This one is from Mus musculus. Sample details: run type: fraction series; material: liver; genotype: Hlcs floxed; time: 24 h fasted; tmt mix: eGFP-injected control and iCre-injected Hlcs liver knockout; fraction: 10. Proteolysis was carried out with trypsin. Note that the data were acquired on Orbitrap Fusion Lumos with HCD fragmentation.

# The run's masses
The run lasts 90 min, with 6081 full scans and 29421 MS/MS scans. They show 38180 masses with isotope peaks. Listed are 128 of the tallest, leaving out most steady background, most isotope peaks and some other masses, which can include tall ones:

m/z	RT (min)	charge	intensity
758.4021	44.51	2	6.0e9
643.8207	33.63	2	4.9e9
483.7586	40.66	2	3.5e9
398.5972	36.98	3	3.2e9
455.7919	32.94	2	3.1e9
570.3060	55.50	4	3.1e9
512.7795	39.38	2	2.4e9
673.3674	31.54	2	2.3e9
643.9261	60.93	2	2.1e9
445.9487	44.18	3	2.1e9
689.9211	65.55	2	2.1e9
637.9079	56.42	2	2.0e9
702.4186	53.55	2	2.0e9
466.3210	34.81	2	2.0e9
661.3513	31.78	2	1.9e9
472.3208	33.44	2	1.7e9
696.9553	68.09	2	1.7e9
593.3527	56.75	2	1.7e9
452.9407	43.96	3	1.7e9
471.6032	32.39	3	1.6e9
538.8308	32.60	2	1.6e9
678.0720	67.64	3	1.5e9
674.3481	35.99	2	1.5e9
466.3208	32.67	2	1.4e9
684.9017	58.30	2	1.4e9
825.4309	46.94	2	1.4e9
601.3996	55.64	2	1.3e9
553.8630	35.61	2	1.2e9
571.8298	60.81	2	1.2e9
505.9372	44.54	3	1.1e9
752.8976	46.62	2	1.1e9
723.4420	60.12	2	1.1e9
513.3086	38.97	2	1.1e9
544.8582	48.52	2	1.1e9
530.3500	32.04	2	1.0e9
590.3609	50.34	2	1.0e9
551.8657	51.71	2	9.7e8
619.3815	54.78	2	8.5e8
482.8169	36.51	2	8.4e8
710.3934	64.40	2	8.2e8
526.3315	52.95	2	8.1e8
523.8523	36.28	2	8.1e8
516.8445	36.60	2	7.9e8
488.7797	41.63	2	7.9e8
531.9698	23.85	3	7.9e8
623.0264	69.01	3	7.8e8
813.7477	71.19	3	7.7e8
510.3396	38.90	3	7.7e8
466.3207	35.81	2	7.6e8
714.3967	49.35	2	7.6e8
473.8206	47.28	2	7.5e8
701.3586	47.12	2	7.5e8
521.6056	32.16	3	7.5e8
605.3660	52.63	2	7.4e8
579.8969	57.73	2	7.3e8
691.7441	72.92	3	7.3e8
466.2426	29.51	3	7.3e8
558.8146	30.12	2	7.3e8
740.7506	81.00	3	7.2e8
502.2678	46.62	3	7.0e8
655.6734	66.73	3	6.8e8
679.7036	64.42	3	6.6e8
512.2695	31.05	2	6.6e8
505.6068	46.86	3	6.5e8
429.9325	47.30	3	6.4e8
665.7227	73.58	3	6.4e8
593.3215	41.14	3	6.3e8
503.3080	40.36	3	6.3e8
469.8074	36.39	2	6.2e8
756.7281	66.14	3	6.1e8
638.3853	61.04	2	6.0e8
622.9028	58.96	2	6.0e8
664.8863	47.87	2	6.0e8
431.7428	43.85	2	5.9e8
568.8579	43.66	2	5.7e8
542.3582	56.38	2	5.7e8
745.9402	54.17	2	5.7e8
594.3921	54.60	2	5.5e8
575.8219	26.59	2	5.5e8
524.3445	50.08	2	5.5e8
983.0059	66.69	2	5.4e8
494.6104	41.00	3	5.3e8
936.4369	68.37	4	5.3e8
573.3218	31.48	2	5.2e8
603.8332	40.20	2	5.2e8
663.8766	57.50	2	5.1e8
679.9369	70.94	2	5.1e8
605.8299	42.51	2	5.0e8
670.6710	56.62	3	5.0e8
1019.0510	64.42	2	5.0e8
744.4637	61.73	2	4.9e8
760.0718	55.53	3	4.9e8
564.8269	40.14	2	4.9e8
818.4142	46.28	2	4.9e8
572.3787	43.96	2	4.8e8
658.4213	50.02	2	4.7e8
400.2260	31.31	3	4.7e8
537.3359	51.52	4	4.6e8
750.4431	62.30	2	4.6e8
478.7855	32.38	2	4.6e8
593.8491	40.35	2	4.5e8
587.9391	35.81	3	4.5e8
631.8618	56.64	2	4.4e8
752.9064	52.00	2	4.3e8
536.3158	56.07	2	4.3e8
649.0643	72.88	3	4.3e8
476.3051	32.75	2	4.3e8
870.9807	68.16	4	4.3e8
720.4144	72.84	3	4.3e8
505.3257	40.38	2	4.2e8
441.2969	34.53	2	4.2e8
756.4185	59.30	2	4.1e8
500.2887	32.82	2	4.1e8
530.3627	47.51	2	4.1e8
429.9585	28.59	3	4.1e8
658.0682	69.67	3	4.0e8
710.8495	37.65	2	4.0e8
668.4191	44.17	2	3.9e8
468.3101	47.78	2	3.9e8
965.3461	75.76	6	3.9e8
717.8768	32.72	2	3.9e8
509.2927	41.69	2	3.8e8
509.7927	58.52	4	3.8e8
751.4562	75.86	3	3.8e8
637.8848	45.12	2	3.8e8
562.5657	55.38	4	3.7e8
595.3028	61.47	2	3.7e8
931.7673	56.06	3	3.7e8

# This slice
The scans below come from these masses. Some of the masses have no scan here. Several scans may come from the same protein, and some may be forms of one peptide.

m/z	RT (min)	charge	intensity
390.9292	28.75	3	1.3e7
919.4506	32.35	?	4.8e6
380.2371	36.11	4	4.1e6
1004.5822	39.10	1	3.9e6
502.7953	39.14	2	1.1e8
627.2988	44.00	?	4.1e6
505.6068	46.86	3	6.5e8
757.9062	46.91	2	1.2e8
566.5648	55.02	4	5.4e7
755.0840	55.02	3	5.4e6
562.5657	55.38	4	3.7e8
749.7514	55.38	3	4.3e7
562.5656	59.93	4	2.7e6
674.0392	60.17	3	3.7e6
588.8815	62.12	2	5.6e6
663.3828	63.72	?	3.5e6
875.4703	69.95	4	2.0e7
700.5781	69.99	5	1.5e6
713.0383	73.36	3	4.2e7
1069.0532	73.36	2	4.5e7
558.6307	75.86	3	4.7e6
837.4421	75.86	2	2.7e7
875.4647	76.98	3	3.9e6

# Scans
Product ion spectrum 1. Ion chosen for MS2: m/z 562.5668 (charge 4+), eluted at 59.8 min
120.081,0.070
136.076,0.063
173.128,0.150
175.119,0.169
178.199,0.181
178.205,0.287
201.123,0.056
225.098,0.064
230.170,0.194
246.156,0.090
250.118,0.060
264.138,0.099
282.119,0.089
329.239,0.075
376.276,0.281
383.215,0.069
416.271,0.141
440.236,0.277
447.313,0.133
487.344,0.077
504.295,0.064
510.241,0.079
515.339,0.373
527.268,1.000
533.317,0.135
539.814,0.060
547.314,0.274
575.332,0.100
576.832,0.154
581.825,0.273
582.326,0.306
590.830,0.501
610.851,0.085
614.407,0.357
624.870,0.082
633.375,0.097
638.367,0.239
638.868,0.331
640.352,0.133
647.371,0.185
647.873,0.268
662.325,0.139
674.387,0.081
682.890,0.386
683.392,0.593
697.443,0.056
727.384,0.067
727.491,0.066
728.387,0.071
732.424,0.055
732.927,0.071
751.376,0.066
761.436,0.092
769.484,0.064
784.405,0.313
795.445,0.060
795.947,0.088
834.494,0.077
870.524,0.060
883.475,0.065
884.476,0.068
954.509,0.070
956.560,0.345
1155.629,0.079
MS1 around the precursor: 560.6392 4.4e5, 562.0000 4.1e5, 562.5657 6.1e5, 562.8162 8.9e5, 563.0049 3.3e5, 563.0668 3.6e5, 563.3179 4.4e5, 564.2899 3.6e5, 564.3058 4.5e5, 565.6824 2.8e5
Peptide: [+229.1629]-VSVVLGGDHSLAVGSISGHAR
Estimated confidence: secure
Protein: Arginase-1 (Arg1, Q61176)
Labelled peaks: 527.268 y5, 683.392 b12^2 iso1, 590.830 b10^2, 682.890 b12^2, 515.339 b3, 614.407 b4, 956.560 b8, 638.868 b11-H2O^2 iso1, 784.405 y8, 582.326 b10-H2O^2 iso1, 440.236 y4, 547.314 b9^2, 581.825 b10-H2O^2, 647.873 b11^2 iso1, 638.367 b11-H2O^2, 230.170 intact tag, 647.371 b11^2, 175.119 y1, 173.128 internal-SL-CO, 416.271 b2, 640.352 y6, 264.138 y5^2, 246.156 y2, 282.119 internal-SGH, 795.947 b15-H2O^2 iso1, 510.241 y5-NH3, 487.344 a3, 329.239 b1, 732.927 b13^2 iso1, 954.509 y10, 383.215 y3, 884.476 y9 iso1, 727.384 y7, 727.491 b5, 883.475 y9, 225.098 internal-HS, 795.445 b15-H2O^2, 201.123 internal-SL, 732.424 b13^2

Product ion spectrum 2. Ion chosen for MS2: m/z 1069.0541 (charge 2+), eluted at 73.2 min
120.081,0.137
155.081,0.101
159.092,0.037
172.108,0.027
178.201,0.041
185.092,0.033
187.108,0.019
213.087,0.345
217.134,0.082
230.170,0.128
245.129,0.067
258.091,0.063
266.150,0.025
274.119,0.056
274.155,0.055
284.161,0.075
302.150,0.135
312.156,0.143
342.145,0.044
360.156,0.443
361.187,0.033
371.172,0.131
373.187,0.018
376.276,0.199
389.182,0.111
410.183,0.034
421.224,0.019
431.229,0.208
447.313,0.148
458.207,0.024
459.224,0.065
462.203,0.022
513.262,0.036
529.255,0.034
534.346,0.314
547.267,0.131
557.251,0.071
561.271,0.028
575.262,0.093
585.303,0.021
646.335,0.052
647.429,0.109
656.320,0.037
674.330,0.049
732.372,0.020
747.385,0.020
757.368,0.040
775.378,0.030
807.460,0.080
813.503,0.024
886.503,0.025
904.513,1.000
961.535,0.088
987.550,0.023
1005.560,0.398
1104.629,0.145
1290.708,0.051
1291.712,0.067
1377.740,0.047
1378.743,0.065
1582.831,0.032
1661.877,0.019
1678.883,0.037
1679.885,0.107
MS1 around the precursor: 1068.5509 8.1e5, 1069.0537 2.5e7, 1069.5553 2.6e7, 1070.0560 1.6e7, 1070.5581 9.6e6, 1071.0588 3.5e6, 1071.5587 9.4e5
Peptide: FPDVPGFSWVTPC[+57.0215]ISAK[+229.1629]
Estimated confidence: secure
Protein: Arginase-1 (Arg1, Q61176)
Labelled peaks: 904.513 y6, 360.156 b3, 1005.560 y7, 213.087 internal-PD, 534.346 y3, 431.229 a4, 376.276 y1, 447.313 y2, 1104.629 y8, 312.156 internal-PDV, 120.081 immonium F, 302.150 internal-PGF, 371.172 internal-PC[+57.0215]I, 230.170 intact tag, 389.182 internal-PGFS, 647.429 y4, 155.081 internal-PG, 575.262 internal-PGFSW, 217.134 a2, 807.460 y5, 245.129 b2, 1291.712 y9 iso1, 459.224 b4, 1378.743 y10 iso1, 258.091 internal-PC[+57.0215], 274.119 internal-SW, 1290.708 y9, 674.330 internal-PGFSWV, 1377.740 y10, 342.145 b3-H2O, 159.092 immonium W, 1678.883 y13, 185.092 internal-PD-CO, 886.503 y6-H2O, 458.207 internal-VTPC[+57.0215], 987.550 y7-H2O, 373.187 internal-SWV

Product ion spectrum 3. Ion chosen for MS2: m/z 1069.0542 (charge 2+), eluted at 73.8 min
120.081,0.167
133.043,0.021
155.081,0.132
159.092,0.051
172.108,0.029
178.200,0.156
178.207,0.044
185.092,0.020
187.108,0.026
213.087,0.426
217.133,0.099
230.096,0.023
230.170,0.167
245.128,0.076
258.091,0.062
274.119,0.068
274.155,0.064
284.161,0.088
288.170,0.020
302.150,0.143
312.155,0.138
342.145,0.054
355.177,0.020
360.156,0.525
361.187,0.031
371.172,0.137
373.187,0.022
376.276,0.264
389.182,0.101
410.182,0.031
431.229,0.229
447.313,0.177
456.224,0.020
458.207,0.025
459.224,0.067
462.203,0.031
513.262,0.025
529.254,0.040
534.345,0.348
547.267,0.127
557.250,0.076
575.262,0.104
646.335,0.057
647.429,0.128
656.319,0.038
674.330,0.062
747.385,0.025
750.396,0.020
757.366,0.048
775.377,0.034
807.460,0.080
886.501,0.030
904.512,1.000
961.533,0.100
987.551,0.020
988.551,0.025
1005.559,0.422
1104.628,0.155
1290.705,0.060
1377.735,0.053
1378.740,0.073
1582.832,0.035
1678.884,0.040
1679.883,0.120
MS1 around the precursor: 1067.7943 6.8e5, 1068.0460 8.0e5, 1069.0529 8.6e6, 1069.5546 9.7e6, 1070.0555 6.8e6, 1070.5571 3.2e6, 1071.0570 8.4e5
Same precursor as scan 2. The peaks in common include that scan's y4, y5, y6, y7, y8, y9, y10 and y13.
Peptide: FPDVPGFSWVTPC[+57.0215]ISAK[+229.1629]
Estimated confidence: secure
Protein: Arginase-1 (Arg1, Q61176)
Labelled peaks: 904.512 y6, 360.156 b3, 213.087 internal-PD, 1005.559 y7, 534.345 y3, 376.276 y1, 431.229 a4, 447.313 y2, 230.170 intact tag, 120.081 immonium F, 1104.628 y8, 302.150 internal-PGF, 312.155 internal-PDV, 371.172 internal-PC[+57.0215]I, 155.081 internal-PG, 647.429 y4, 575.262 internal-PGFSW, 389.182 internal-PGFS, 217.133 a2, 807.460 y5, 245.128 b2, 1378.740 y10 iso1, 274.119 internal-SW, 459.224 b4, 674.330 internal-PGFSWV, 258.091 internal-PC[+57.0215], 1290.705 y9, 342.145 b3-H2O, 1377.735 y10, 159.092 immonium W, 1678.884 y13, 886.501 y6-H2O, 458.207 internal-VTPC[+57.0215], 988.551 y7-H2O iso1, 230.096 internal-PC[+57.0215]-CO, 373.187 internal-SWV, 133.043 immonium C(cam), 987.551 y7-H2O, 355.177 internal-SWV-H2O, 185.092 internal-PD-CO

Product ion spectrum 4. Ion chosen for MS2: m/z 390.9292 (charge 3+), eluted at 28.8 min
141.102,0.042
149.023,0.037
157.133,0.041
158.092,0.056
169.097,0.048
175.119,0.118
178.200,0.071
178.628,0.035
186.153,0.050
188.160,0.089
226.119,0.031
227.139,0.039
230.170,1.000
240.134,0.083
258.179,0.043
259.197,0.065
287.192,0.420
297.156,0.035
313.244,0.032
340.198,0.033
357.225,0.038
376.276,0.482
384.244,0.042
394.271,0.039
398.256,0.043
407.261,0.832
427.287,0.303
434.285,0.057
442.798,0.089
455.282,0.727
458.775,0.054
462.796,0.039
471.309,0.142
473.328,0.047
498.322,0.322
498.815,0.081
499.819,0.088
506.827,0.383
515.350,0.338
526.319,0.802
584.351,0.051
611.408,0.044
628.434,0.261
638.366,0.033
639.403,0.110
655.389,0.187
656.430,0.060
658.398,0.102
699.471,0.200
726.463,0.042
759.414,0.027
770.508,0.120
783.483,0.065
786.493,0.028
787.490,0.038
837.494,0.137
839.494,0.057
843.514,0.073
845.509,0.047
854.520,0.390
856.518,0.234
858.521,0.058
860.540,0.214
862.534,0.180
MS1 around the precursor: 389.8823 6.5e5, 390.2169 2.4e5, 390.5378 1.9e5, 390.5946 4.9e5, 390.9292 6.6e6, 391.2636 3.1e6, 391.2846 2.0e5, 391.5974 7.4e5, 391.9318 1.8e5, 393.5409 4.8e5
Peptide: [+229.1629]-GPAALRK[+229.1629]
Estimated confidence: secure
Protein: Arginase-1 (Arg1, Q61176)
Labelled peaks: 230.170 intact tag, 526.319 b4, 455.282 b3, 376.276 y1, 287.192 b1, 515.350 y2-NH3, 498.322 a4, 427.287 a3, 628.434 y3-NH3, 699.471 y4-NH3, 770.508 y5-NH3, 639.403 b5, 442.798 y6^2, 240.134 internal-PAA, 259.197 a1, 434.285 y6-NH3^2, 169.097 internal-PA, 611.408 a5, 398.256 b6^2, 258.179 y2-NH3^2, 141.102 internal-PA-CO, 384.244 b2, 394.271 y5^2

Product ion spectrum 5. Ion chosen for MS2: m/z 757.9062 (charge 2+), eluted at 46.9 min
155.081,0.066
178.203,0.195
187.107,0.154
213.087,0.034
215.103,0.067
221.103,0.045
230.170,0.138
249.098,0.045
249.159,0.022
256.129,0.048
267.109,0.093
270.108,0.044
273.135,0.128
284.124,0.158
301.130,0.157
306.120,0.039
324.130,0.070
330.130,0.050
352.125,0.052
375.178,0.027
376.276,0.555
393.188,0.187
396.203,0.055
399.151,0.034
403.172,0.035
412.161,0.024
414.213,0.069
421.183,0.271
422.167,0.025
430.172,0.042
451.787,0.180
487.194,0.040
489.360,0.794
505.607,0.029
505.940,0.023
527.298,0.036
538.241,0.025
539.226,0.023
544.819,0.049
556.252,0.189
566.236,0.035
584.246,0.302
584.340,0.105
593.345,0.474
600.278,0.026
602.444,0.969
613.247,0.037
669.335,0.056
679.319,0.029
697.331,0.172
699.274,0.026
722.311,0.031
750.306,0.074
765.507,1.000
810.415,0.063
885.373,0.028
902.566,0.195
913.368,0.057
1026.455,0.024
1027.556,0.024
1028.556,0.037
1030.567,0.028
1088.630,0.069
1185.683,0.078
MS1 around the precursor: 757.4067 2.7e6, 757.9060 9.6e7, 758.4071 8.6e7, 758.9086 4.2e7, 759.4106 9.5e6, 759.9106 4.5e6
Peptide: DVDPGEHYIIK[+229.1629]
Estimated confidence: secure
Protein: Arginase-1 (Arg1, Q61176)
Labelled peaks: 765.507 y4, 602.444 y3, 489.360 y2, 376.276 y1, 593.345 y8^2, 584.246 internal-PGEHY, 421.183 internal-PGEH, 902.566 y5, 451.787 y5^2, 697.331 internal-PGEHYI, 284.124 internal-PGE, 301.130 internal-HY, 187.107 a2, 230.170 intact tag, 273.135 internal-HY-CO, 584.340 y8-H2O^2, 267.109 internal-EH, 1185.683 y8, 750.306 b7, 324.130 internal-GEH, 1088.630 y7, 414.213 internal-HYI, 215.103 b2, 155.081 internal-PG, 913.368 b8, 330.130 b3, 544.819 y7^2, 249.098 internal-EH-H2O, 270.108 internal-DPG, 430.172 internal-EHY, 487.194 internal-GEHY, 306.120 internal-GEH-H2O, 613.247 b6, 527.298 internal-HYII, 213.087 internal-DP, 399.151 internal-DPGE, 722.311 a7, 885.373 a8, 412.161 internal-EHY-H2O, 1026.455 b9

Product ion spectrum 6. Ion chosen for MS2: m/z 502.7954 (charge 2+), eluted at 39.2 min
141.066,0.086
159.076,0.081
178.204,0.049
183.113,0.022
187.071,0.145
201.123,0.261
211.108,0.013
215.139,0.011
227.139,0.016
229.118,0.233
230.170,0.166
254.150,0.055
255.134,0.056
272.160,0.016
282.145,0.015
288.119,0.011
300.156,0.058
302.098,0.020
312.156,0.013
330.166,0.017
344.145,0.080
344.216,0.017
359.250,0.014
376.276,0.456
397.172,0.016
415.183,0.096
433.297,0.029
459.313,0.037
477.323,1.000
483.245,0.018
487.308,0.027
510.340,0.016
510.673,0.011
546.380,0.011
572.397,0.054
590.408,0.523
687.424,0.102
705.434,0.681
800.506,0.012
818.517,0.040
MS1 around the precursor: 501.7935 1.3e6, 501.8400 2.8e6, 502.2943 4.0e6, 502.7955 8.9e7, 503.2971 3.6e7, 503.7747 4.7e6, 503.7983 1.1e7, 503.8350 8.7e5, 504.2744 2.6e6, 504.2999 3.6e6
Peptide: ADIDLTK[+229.1629]
Estimated confidence: probable
Protein: Small ribosomal subunit protein uS13 (Rps18, P62270) (or a close relative)
Labelled peaks: 477.323 y2, 705.434 y4, 590.408 y3, 376.276 y1, 201.123 internal-DI-CO, 229.118 internal-DI, 230.170 intact tag, 187.071 b2, 687.424 y4-H2O, 415.183 b4, 159.076 a2, 344.145 internal-DID, 300.156 b3, 572.397 y3-H2O, 818.517 y5, 459.313 y2-H2O, 330.166 internal-DLT, 344.216 y4-H2O^2, 272.160 a3, 397.172 b4-H2O, 282.145 b3-H2O, 359.250 y1-NH3, 312.156 internal-DLT-H2O, 800.506 y5-H2O, 215.139 internal-LT

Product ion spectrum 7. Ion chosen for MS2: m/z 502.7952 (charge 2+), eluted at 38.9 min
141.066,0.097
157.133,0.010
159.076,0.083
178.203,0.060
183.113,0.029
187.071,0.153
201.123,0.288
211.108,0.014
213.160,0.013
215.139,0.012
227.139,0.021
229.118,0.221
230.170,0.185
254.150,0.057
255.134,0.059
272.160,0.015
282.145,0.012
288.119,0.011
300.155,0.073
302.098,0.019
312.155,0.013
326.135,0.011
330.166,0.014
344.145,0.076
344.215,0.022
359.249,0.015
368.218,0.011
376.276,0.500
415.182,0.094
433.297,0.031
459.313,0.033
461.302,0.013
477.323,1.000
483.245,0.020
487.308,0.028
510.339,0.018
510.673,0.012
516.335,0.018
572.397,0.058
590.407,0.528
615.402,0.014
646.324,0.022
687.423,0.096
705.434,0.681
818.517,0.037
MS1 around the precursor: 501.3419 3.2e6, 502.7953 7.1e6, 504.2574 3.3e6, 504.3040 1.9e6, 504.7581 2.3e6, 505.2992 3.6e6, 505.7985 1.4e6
The same precursor as scan 6 and at about the same time. The peaks in common include scan 6's b2, b3, b4, y1, y2, y3, y4 and y5.
Peptide: ADIDLTK[+229.1629]
Estimated confidence: probable
Protein: Small ribosomal subunit protein uS13 (Rps18, P62270) (or a close relative)
Labelled peaks: 477.323 y2, 705.434 y4, 590.407 y3, 376.276 y1, 201.123 internal-DI-CO, 229.118 internal-DI, 230.170 intact tag, 187.071 b2, 687.423 y4-H2O, 415.182 b4, 159.076 a2, 344.145 internal-DID, 300.155 b3, 572.397 y3-H2O, 818.517 y5, 459.313 y2-H2O, 344.215 y4-H2O^2, 272.160 a3, 359.249 y1-NH3, 330.166 internal-DLT, 312.155 internal-DLT-H2O, 282.145 b3-H2O, 215.139 internal-LT

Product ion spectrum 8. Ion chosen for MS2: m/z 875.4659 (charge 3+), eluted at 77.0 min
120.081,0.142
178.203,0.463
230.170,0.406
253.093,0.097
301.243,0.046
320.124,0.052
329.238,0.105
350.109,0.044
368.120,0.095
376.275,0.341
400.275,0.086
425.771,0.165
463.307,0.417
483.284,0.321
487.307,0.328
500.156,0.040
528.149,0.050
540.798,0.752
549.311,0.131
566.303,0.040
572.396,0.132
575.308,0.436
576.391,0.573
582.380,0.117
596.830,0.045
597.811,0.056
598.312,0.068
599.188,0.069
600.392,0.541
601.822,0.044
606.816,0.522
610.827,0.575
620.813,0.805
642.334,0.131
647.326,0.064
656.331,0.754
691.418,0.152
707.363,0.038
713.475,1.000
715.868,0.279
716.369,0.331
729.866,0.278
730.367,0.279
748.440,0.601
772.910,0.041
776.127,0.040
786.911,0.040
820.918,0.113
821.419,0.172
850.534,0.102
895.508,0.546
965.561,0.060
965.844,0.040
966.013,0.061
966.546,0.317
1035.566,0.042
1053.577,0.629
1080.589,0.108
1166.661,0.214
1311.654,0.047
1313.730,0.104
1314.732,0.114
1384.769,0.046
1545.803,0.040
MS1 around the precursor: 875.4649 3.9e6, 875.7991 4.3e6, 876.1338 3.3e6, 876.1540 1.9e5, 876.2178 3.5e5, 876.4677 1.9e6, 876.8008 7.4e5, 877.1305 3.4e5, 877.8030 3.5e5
Peptide: [+229.1629]-VASILHDDC[+57.0215]AFLSAFGDLSK[+229.1629]
Estimated confidence: secure
Protein: Endoplasmic reticulum resident protein 44 (Erp44, Q9D1Q6)
Labelled peaks: 713.475 b5, 620.813 b9^2, 656.331 b10^2, 540.798 b8^2, 1053.577 y8, 748.440 y5, 576.391 y3, 895.508 y6, 600.392 b4, 463.307 y2, 230.170 intact tag, 376.275 y1, 487.307 b3, 483.284 b7^2, 966.546 y7, 730.367 b11^2 iso1, 729.866 b11^2, 1166.661 y9, 821.419 b13-H2O^2 iso1, 425.771 b6^2, 691.418 y4, 120.081 immonium F, 572.396 a4, 582.380 b4-H2O, 1314.732 y10 iso1, 820.918 b13-H2O^2, 1080.589 b8, 329.238 b1, 1313.730 y10, 850.534 b6, 253.093 internal-HD, 368.120 internal-HDD, 400.275 b2, 647.326 b10-H2O^2, 965.561 b7, 320.124 internal-FGD, 528.149 internal-HDDC[+57.0215], 1311.654 b10, 301.243 a1, 1384.769 y11, 1035.566 y8-H2O, 772.910 y12^2

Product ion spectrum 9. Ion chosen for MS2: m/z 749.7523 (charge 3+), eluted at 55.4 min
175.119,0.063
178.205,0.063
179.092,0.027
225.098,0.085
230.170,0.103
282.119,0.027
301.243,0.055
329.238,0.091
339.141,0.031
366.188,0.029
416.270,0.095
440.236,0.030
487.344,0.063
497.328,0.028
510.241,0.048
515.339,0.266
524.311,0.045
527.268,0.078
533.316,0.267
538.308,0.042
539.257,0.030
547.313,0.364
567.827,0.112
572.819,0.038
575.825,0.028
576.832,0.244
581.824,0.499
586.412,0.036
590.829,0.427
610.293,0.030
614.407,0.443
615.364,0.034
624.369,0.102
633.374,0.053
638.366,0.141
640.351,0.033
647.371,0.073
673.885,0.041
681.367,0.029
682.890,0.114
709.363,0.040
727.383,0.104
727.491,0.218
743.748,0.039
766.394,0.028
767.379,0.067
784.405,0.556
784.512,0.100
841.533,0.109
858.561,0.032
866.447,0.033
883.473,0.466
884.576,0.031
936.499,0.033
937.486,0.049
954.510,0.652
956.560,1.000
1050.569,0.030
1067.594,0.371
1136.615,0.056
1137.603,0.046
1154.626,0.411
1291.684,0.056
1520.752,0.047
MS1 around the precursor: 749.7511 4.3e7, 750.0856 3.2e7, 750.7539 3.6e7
Same neutral mass as scan 1, in a different charge state, but 4 min earlier. Shared peaks include that scan's y1, y4, y5, y6, y7, y8, y9 and y10.
Peptide: [+229.1629]-VSVVLGGDHSLAVGSISGHAR
Estimated confidence: secure
Protein: Arginase-1 (Arg1, Q61176)
Labelled peaks: 956.560 b8, 954.510 y10, 784.405 y8, 581.824 b10-H2O^2, 883.473 y9, 614.407 b4, 590.829 b10^2, 1154.626 y12, 1067.594 y11, 547.313 b9^2, 515.339 b3, 727.491 b5, 638.366 b11-H2O^2, 682.890 b12^2, 841.533 b7, 727.383 y7, 230.170 intact tag, 784.512 b6, 416.270 b2, 329.238 b1, 225.098 internal-HS, 527.268 y5, 647.371 b11^2, 767.379 y8-NH3, 175.119 y1, 487.344 a3, 1136.615 y12-H2O, 1291.684 y13, 301.243 a1, 937.486 y10-NH3, 510.241 y5-NH3, 1520.752 y16, 1137.603 y12-NH3, 538.308 b9-H2O^2, 673.885 b12-H2O^2, 743.748 prec-H2O^3, 586.412 a4, 640.351 y6, 936.499 y10-H2O, 866.447 y9-NH3, 1050.569 y11-NH3, 440.236 y4, 366.188 y3-NH3, 497.328 b3-H2O, 766.394 y8-H2O, 282.119 internal-SGH

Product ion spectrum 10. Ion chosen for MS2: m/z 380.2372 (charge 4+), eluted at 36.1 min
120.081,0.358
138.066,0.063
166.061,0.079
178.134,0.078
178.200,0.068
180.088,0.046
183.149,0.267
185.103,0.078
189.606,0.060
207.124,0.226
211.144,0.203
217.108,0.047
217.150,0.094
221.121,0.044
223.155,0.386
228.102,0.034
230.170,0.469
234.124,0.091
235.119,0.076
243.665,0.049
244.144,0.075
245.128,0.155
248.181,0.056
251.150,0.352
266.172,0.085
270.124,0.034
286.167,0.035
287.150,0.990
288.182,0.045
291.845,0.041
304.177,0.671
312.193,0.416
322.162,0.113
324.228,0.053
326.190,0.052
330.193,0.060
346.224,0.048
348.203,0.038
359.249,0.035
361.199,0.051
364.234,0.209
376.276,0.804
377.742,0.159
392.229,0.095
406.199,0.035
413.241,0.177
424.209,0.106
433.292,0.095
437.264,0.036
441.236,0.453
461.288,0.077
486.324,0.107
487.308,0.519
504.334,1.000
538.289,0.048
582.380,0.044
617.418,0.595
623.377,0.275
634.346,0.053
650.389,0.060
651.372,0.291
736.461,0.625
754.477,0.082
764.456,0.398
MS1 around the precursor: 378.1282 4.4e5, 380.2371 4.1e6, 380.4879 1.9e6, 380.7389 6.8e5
Peptide: FRHPLLHIQK[+229.1629]
Estimated confidence: secure
Protein: Endoplasmic reticulum resident protein 44 (Erp44, Q9D1Q6)
Labelled peaks: 504.334 y2, 287.150 b2-NH3, 376.276 y1, 304.177 b2, 736.461 a6, 617.418 y3, 487.308 y2-NH3, 230.170 intact tag, 441.236 b3, 764.456 b6, 223.155 internal-LH-CO, 120.081 immonium F, 251.150 internal-LH, 651.372 b5, 623.377 a5, 183.149 internal-PL-CO, 207.124 internal-HP-CO, 364.234 internal-LLH, 211.144 internal-PL, 413.241 a3, 377.742 y4^2, 486.324 y2-H2O, 424.209 b3-NH3, 754.477 y4, 461.288 internal-HPLL, 235.119 internal-HP, 324.228 internal-PLL, 634.346 b5-NH3, 326.190 b5^2, 538.289 b4, 221.121 b3^2, 348.203 internal-HPL, 359.249 y1-NH3, 286.167 b2-H2O

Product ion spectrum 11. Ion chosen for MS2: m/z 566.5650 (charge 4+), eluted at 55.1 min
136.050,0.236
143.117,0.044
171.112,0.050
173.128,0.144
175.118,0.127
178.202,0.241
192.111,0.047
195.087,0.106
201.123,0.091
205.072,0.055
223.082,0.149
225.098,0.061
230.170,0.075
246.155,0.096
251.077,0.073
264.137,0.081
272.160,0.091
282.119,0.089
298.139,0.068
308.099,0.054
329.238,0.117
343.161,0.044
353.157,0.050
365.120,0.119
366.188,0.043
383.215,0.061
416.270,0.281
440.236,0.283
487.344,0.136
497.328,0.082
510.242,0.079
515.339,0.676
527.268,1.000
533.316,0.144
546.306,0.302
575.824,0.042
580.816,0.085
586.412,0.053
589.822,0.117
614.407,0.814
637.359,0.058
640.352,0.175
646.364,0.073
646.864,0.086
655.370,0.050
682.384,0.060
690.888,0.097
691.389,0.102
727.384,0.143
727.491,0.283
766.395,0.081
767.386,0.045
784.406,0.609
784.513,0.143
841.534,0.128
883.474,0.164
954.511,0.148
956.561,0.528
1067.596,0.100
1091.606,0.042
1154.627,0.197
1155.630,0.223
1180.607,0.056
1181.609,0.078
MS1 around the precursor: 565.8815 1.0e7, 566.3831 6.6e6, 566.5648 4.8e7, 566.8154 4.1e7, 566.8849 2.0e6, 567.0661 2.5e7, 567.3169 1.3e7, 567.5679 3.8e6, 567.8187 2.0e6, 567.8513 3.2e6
Against scan 1, the neutral mass is about 15.99 Da heavier. Recurring here: scan 1's y4, y5, y5^2, y6, y7, y8, y9 and y10. Moved by the same mass, divided by the ion's charge: that scan's b11^2 to 655.370, b12^2 to 690.888.
Peptide: [+229.1629]-VSVVLGGDH[+15.9949]SLAVGSISGHAR
Estimated confidence: probable
Protein: Arginase-1 (Arg1, Q61176)
Labelled peaks: 527.268 y5, 614.407 b4, 515.339 b3, 784.406 y8, 956.561 b8, 546.306 b9-H2O^2, 440.236 y4, 727.491 b5, 416.270 b2, 1155.630 y12 iso1, 1154.627 y12, 640.352 y6, 883.474 y9, 954.511 y10, 173.128 internal-SL-CO, 784.513 b6, 727.384 y7, 487.344 a3, 841.534 b7, 175.118 y1, 589.822 b10-H2O^2, 329.238 b1, 195.087 internal-GH, 691.389 b12^2 iso1, 1067.596 y11, 690.888 b12^2, 246.155 y2, 272.160 internal-SLA, 201.123 internal-SL, 282.119 internal-SGH, 646.864 b11-H2O^2 iso1, 497.328 b3-H2O, 766.395 y8-H2O, 264.137 y5^2, 510.242 y5-NH3, 230.170 intact tag, 646.364 b11-H2O^2, 383.215 y3, 586.412 a4, 655.370 b11^2, 353.157 internal-SGHA, 171.112 internal-LG, 192.111 y3^2, 767.386 y8-NH3, 343.161 internal-LGGD, 143.117 internal-LG-CO, 366.188 y3-NH3, 1091.606 b9-H2O

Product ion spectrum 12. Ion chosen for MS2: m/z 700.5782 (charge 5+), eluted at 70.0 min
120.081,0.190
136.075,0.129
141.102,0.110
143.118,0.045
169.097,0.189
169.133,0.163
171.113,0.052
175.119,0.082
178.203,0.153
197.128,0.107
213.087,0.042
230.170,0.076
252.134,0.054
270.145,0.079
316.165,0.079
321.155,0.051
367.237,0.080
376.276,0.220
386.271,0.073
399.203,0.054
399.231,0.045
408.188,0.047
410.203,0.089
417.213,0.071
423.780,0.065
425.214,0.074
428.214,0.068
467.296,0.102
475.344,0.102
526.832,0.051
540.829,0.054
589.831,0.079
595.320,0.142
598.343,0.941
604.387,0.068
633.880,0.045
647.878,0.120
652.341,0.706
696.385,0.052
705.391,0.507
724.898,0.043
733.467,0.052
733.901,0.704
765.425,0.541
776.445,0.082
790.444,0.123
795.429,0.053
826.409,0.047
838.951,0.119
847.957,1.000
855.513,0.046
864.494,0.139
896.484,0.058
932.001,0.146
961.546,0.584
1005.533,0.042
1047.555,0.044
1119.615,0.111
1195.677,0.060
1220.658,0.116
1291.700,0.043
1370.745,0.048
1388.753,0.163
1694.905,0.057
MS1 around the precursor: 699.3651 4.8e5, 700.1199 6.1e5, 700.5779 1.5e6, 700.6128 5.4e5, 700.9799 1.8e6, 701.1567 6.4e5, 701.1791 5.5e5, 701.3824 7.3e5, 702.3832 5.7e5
Peptide: [+229.1629]-RPIHLSFDVDGLDPAFTPATGTPVLGGLSYR
Estimated confidence: secure
Protein: Arginase-1 (Arg1, Q61176)
Labelled peaks: 847.957 b13^2, 598.343 b8^2, 652.341 y6, 733.901 b11^2, 961.546 y9, 765.425 y7, 705.391 b10^2, 120.081 immonium F, 169.097 internal-PA, 169.133 internal-PV-CO, 1388.753 y14, 932.001 b15^2, 595.320 y5, 864.494 y8, 136.075 immonium Y, 790.444 b12^2, 647.878 b9^2, 838.951 b13-H2O^2, 1220.658 y12, 1119.615 y11, 141.102 internal-PA-CO, 197.128 internal-PV, 467.296 b6^2, 175.119 y1, 367.237 b4^2, 316.165 internal-PAF, 589.831 b8-NH3^2, 270.145 internal-TPA, 230.170 intact tag, 425.214 y3, 386.271 b1, 417.213 internal-PAFT, 428.214 internal-PATGT, 423.780 b5^2, 1195.677 b8, 896.484 b14^2, 1694.905 b13, 540.829 b7^2, 252.134 internal-TPA-H2O, 696.385 b10-H2O^2, 171.113 internal-GL, 733.467 b4, 321.155 y2-NH3, 1370.745 y14-H2O, 408.188 y3-NH3, 143.118 internal-GL-CO, 399.231 b8^3, 1047.555 b17-NH3^2, 724.898 b11-H2O^2, 1291.700 y13, 1005.533 b16^2, 213.087 internal-DP

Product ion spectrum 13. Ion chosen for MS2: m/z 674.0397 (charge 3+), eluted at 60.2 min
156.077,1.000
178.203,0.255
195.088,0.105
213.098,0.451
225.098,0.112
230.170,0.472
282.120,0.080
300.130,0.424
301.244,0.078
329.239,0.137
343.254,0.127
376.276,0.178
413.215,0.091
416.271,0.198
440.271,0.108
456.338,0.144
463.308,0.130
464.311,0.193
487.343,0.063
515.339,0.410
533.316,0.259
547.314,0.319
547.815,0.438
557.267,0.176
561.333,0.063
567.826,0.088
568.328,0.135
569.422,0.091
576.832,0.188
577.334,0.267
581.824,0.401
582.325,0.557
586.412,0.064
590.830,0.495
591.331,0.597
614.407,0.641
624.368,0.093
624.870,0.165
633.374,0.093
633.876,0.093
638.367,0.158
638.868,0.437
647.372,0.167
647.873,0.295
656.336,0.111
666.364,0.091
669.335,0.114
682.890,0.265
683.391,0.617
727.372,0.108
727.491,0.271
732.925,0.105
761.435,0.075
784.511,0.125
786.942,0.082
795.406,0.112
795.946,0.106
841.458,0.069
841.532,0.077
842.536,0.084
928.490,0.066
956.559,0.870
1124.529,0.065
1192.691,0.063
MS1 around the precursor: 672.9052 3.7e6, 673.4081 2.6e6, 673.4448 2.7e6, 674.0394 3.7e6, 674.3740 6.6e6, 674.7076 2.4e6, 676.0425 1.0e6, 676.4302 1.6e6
Compared with scan 9, this peptide measures about 227.14 Da lighter. Shared peaks include that scan's b5, b6, b7, b8, b9^2, b10^2, b11^2 and b12^2. Shifted by that mass: that scan's y4 to 213.098 (y2 here), y5 to 300.130 (y3 here), y6 to 413.215 (y4 here), y8 to 557.267 (y6 here), y9 to 656.336 (y7 here).
Peptide: [+229.1629]-VSVVLGGDHSLAVGSISGH
Estimated confidence: secure
Protein: Arginase-1 (Arg1, Q61176)
Labelled peaks: 156.077 y1, 956.559 b8, 614.407 b4, 591.331 b10^2 iso1, 582.325 b10-H2O^2 iso1, 590.830 b10^2, 230.170 intact tag, 213.098 y2, 300.130 y3, 515.339 b3, 581.824 b10-H2O^2, 547.314 b9^2, 727.491 b5, 682.890 b12^2, 416.271 b2, 557.267 y6, 647.372 b11^2, 638.367 b11-H2O^2, 329.239 b1, 784.511 b6, 225.098 internal-HS, 656.336 y7, 727.372 y8, 195.088 y2-H2O, 413.215 y4, 282.120 y3-H2O, 301.244 a1, 841.532 b7, 586.412 a4, 487.343 a3

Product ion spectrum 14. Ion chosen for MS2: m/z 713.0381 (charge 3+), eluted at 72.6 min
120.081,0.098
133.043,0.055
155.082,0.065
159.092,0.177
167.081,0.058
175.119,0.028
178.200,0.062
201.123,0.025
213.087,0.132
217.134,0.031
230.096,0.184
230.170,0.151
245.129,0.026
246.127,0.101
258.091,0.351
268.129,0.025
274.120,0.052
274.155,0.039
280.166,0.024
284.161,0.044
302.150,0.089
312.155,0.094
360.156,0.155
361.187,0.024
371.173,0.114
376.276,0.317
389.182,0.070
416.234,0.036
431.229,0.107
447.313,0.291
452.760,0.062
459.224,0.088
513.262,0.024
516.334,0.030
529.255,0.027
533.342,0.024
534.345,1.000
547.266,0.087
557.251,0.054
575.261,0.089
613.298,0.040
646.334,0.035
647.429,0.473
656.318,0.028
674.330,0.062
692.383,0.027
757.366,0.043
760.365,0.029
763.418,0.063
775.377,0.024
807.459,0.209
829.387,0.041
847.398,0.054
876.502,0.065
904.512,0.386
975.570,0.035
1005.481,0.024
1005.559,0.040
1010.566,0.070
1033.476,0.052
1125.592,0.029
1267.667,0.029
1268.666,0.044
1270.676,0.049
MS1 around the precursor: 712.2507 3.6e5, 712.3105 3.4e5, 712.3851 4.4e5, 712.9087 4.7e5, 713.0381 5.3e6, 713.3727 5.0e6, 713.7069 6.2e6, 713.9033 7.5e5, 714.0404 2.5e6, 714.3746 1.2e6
Same neutral mass as scan 2, in a different charge state. Recurring here: that scan's b4, y1, y2, y3, y4, y5, y6 and y7.
Peptide: FPDVPGFSWVTPC[+57.0215]ISAK[+229.1629]
Estimated confidence: secure
Protein: Arginase-1 (Arg1, Q61176)
Labelled peaks: 534.345 y3, 647.429 y4, 904.512 y6, 258.091 internal-PC[+57.0215], 376.276 y1, 447.313 y2, 807.459 y5, 230.096 internal-PC[+57.0215]-CO, 159.092 immonium W, 360.156 b3, 230.170 intact tag, 213.087 internal-PD, 371.173 internal-PC[+57.0215]I, 431.229 a4, 120.081 immonium F, 312.155 internal-PDV, 575.261 internal-PGFSW, 302.150 internal-PGF, 459.224 b4, 389.182 internal-PGFS, 155.082 internal-PG, 674.330 internal-PGFSWV, 452.760 y6^2, 133.043 immonium C(cam), 847.398 b8, 274.120 internal-SW, 1033.476 b9, 829.387 b8-H2O, 1005.559 y7, 613.298 b6, 217.134 a2, 516.334 y3-H2O, 760.365 b7, 245.129 b2, 201.123 internal-VT, 1005.481 a9

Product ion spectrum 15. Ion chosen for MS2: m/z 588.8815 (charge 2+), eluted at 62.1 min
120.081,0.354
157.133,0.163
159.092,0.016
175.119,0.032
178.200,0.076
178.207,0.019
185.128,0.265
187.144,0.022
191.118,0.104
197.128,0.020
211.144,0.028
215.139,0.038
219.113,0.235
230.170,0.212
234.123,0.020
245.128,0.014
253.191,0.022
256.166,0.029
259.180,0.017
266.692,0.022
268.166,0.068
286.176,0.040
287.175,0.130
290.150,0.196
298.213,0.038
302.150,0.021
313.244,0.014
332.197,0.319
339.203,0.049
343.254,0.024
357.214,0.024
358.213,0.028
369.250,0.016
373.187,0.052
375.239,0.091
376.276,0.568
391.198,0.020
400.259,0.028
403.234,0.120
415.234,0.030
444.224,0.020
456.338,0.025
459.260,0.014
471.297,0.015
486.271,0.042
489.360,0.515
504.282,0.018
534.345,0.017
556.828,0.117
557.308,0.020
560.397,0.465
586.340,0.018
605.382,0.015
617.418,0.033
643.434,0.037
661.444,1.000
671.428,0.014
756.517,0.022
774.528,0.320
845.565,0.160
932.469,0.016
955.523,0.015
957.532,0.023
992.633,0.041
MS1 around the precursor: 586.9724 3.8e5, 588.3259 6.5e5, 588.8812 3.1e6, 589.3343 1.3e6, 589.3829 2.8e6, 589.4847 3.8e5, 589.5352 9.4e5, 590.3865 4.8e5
Peptide: IAFAITAIK[+229.1629]
Estimated confidence: secure
Protein: Small ribosomal subunit protein uS13 (Rps18, P62270)
Labelled peaks: 661.444 y4, 376.276 y1, 489.360 y2, 560.397 y3, 120.081 immonium F, 774.528 y5, 332.197 b3, 185.128 b2, 219.113 internal-AF, 230.170 intact tag, 290.150 internal-AFA, 157.133 a2, 845.565 y6, 403.234 b4, 191.118 internal-AF-CO, 375.239 a4, 268.166 internal-AIT-H2O, 992.633 y7, 286.176 internal-AIT, 215.139 internal-IT, 643.434 y4-H2O, 357.214 internal-AITA, 187.144 internal-IT-CO, 756.517 y5-H2O, 197.128 internal-IT-H2O

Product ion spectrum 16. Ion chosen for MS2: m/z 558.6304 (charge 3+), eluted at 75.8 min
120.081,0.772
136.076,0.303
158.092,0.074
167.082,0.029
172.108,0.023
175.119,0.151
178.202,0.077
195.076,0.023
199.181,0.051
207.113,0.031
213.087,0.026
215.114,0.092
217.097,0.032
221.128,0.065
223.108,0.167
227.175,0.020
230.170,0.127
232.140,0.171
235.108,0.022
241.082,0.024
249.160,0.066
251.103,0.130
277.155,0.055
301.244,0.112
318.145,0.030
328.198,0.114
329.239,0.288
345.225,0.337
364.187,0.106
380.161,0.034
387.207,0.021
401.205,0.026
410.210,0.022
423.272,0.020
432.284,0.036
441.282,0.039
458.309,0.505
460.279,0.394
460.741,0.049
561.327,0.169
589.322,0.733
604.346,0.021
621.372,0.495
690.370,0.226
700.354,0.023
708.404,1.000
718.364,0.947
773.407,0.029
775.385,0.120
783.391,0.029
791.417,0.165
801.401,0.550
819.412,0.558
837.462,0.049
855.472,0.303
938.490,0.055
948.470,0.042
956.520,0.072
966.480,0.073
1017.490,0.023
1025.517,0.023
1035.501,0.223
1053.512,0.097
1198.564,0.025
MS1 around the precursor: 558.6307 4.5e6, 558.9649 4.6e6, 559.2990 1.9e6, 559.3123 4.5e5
Peptide: [+229.1629]-VMEETFSYLLGR
Estimated confidence: secure
Protein: Arginase-1 (Arg1, Q61176)
Labelled peaks: 708.404 y6, 718.364 b4, 120.081 immonium F, 589.322 b3, 819.412 b5, 801.401 b5-H2O, 458.309 y4, 621.372 y5, 460.279 b2, 345.225 y3, 136.076 immonium Y, 855.472 y7, 329.239 b1, 690.370 a4, 1035.501 b7-H2O, 232.140 y2, 561.327 a3, 223.108 internal-SY-CO, 791.417 a5, 175.119 y1, 251.103 internal-SY, 230.170 intact tag, 328.198 y3-NH3, 301.244 a1, 364.187 internal-SYL, 1053.512 b7, 215.114 y2-NH3, 158.092 y1-NH3, 966.480 b6, 956.520 y8, 249.160 internal-YL-CO, 938.490 a6, 277.155 internal-YL, 199.181 internal-LL-CO, 837.462 y7-H2O, 948.470 b6-H2O, 441.282 y4-NH3, 432.284 a2, 217.097 internal-FS-H2O, 207.113 internal-FS-CO, 1198.564 b8-H2O, 1025.517 a7, 700.354 b4-H2O, 235.108 internal-FS, 604.346 y5-NH3, 227.175 internal-LL

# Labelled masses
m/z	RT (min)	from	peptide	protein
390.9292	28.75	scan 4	[+229.1629]-GPAALRK[+229.1629]	Arg1
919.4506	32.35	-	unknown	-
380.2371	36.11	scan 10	FRHPLLHIQK[+229.1629]	Erp44
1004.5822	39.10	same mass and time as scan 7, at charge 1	ADIDLTK[+229.1629]	Rps18 (or a close relative)
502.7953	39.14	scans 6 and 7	ADIDLTK[+229.1629]	Rps18 (or a close relative)
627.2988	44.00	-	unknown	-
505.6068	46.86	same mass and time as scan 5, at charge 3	DVDPGEHYIIK[+229.1629]	Arg1
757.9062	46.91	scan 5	DVDPGEHYIIK[+229.1629]	Arg1
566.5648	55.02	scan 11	[+229.1629]-VSVVLGGDH[+15.9949]SLAVGSISGHAR	Arg1
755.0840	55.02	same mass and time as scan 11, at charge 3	[+229.1629]-VSVVLGGDH[+15.9949]SLAVGSISGHAR	Arg1
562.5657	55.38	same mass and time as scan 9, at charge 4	[+229.1629]-VSVVLGGDHSLAVGSISGHAR	Arg1
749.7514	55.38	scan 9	[+229.1629]-VSVVLGGDHSLAVGSISGHAR	Arg1
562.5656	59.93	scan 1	[+229.1629]-VSVVLGGDHSLAVGSISGHAR	Arg1
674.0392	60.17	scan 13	[+229.1629]-VSVVLGGDHSLAVGSISGH	Arg1
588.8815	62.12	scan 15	IAFAITAIK[+229.1629]	Rps18
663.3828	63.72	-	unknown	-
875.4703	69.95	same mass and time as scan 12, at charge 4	[+229.1629]-RPIHLSFDVDGLDPAFTPATGTPVLGGLSYR	Arg1
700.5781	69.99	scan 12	[+229.1629]-RPIHLSFDVDGLDPAFTPATGTPVLGGLSYR	Arg1
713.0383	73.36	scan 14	FPDVPGFSWVTPC[+57.0215]ISAK[+229.1629]	Arg1
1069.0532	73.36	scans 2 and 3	FPDVPGFSWVTPC[+57.0215]ISAK[+229.1629]	Arg1
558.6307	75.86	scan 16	[+229.1629]-VMEETFSYLLGR	Arg1
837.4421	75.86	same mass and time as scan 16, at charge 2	[+229.1629]-VMEETFSYLLGR	Arg1
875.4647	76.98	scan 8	[+229.1629]-VASILHDDC[+57.0215]AFLSAFGDLSK[+229.1629]	Erp44

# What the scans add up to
- Scans 1, 2, 3, 4, 5, 9, 11, 12, 13, 14 and 16: 7 peptides of Arginase-1 (Arg1, Q61176). These scans cover residues 27-33, 93-113, 156-172, 181-191, 211-222 and 225-255 of its 323 residues.
- Scans 6, 7 and 15: 2 peptides of Small ribosomal subunit protein uS13 (Rps18, P62270). These scans cover residues 26-34 and 48-54 of its 152 residues. 1 of the peptides could also come from a close relative.
- Scans 8 and 10: 2 peptides of Endoplasmic reticulum resident protein 44 (Erp44, Q9D1Q6). These scans cover residues 181-200 and 304-313 of its 406 residues.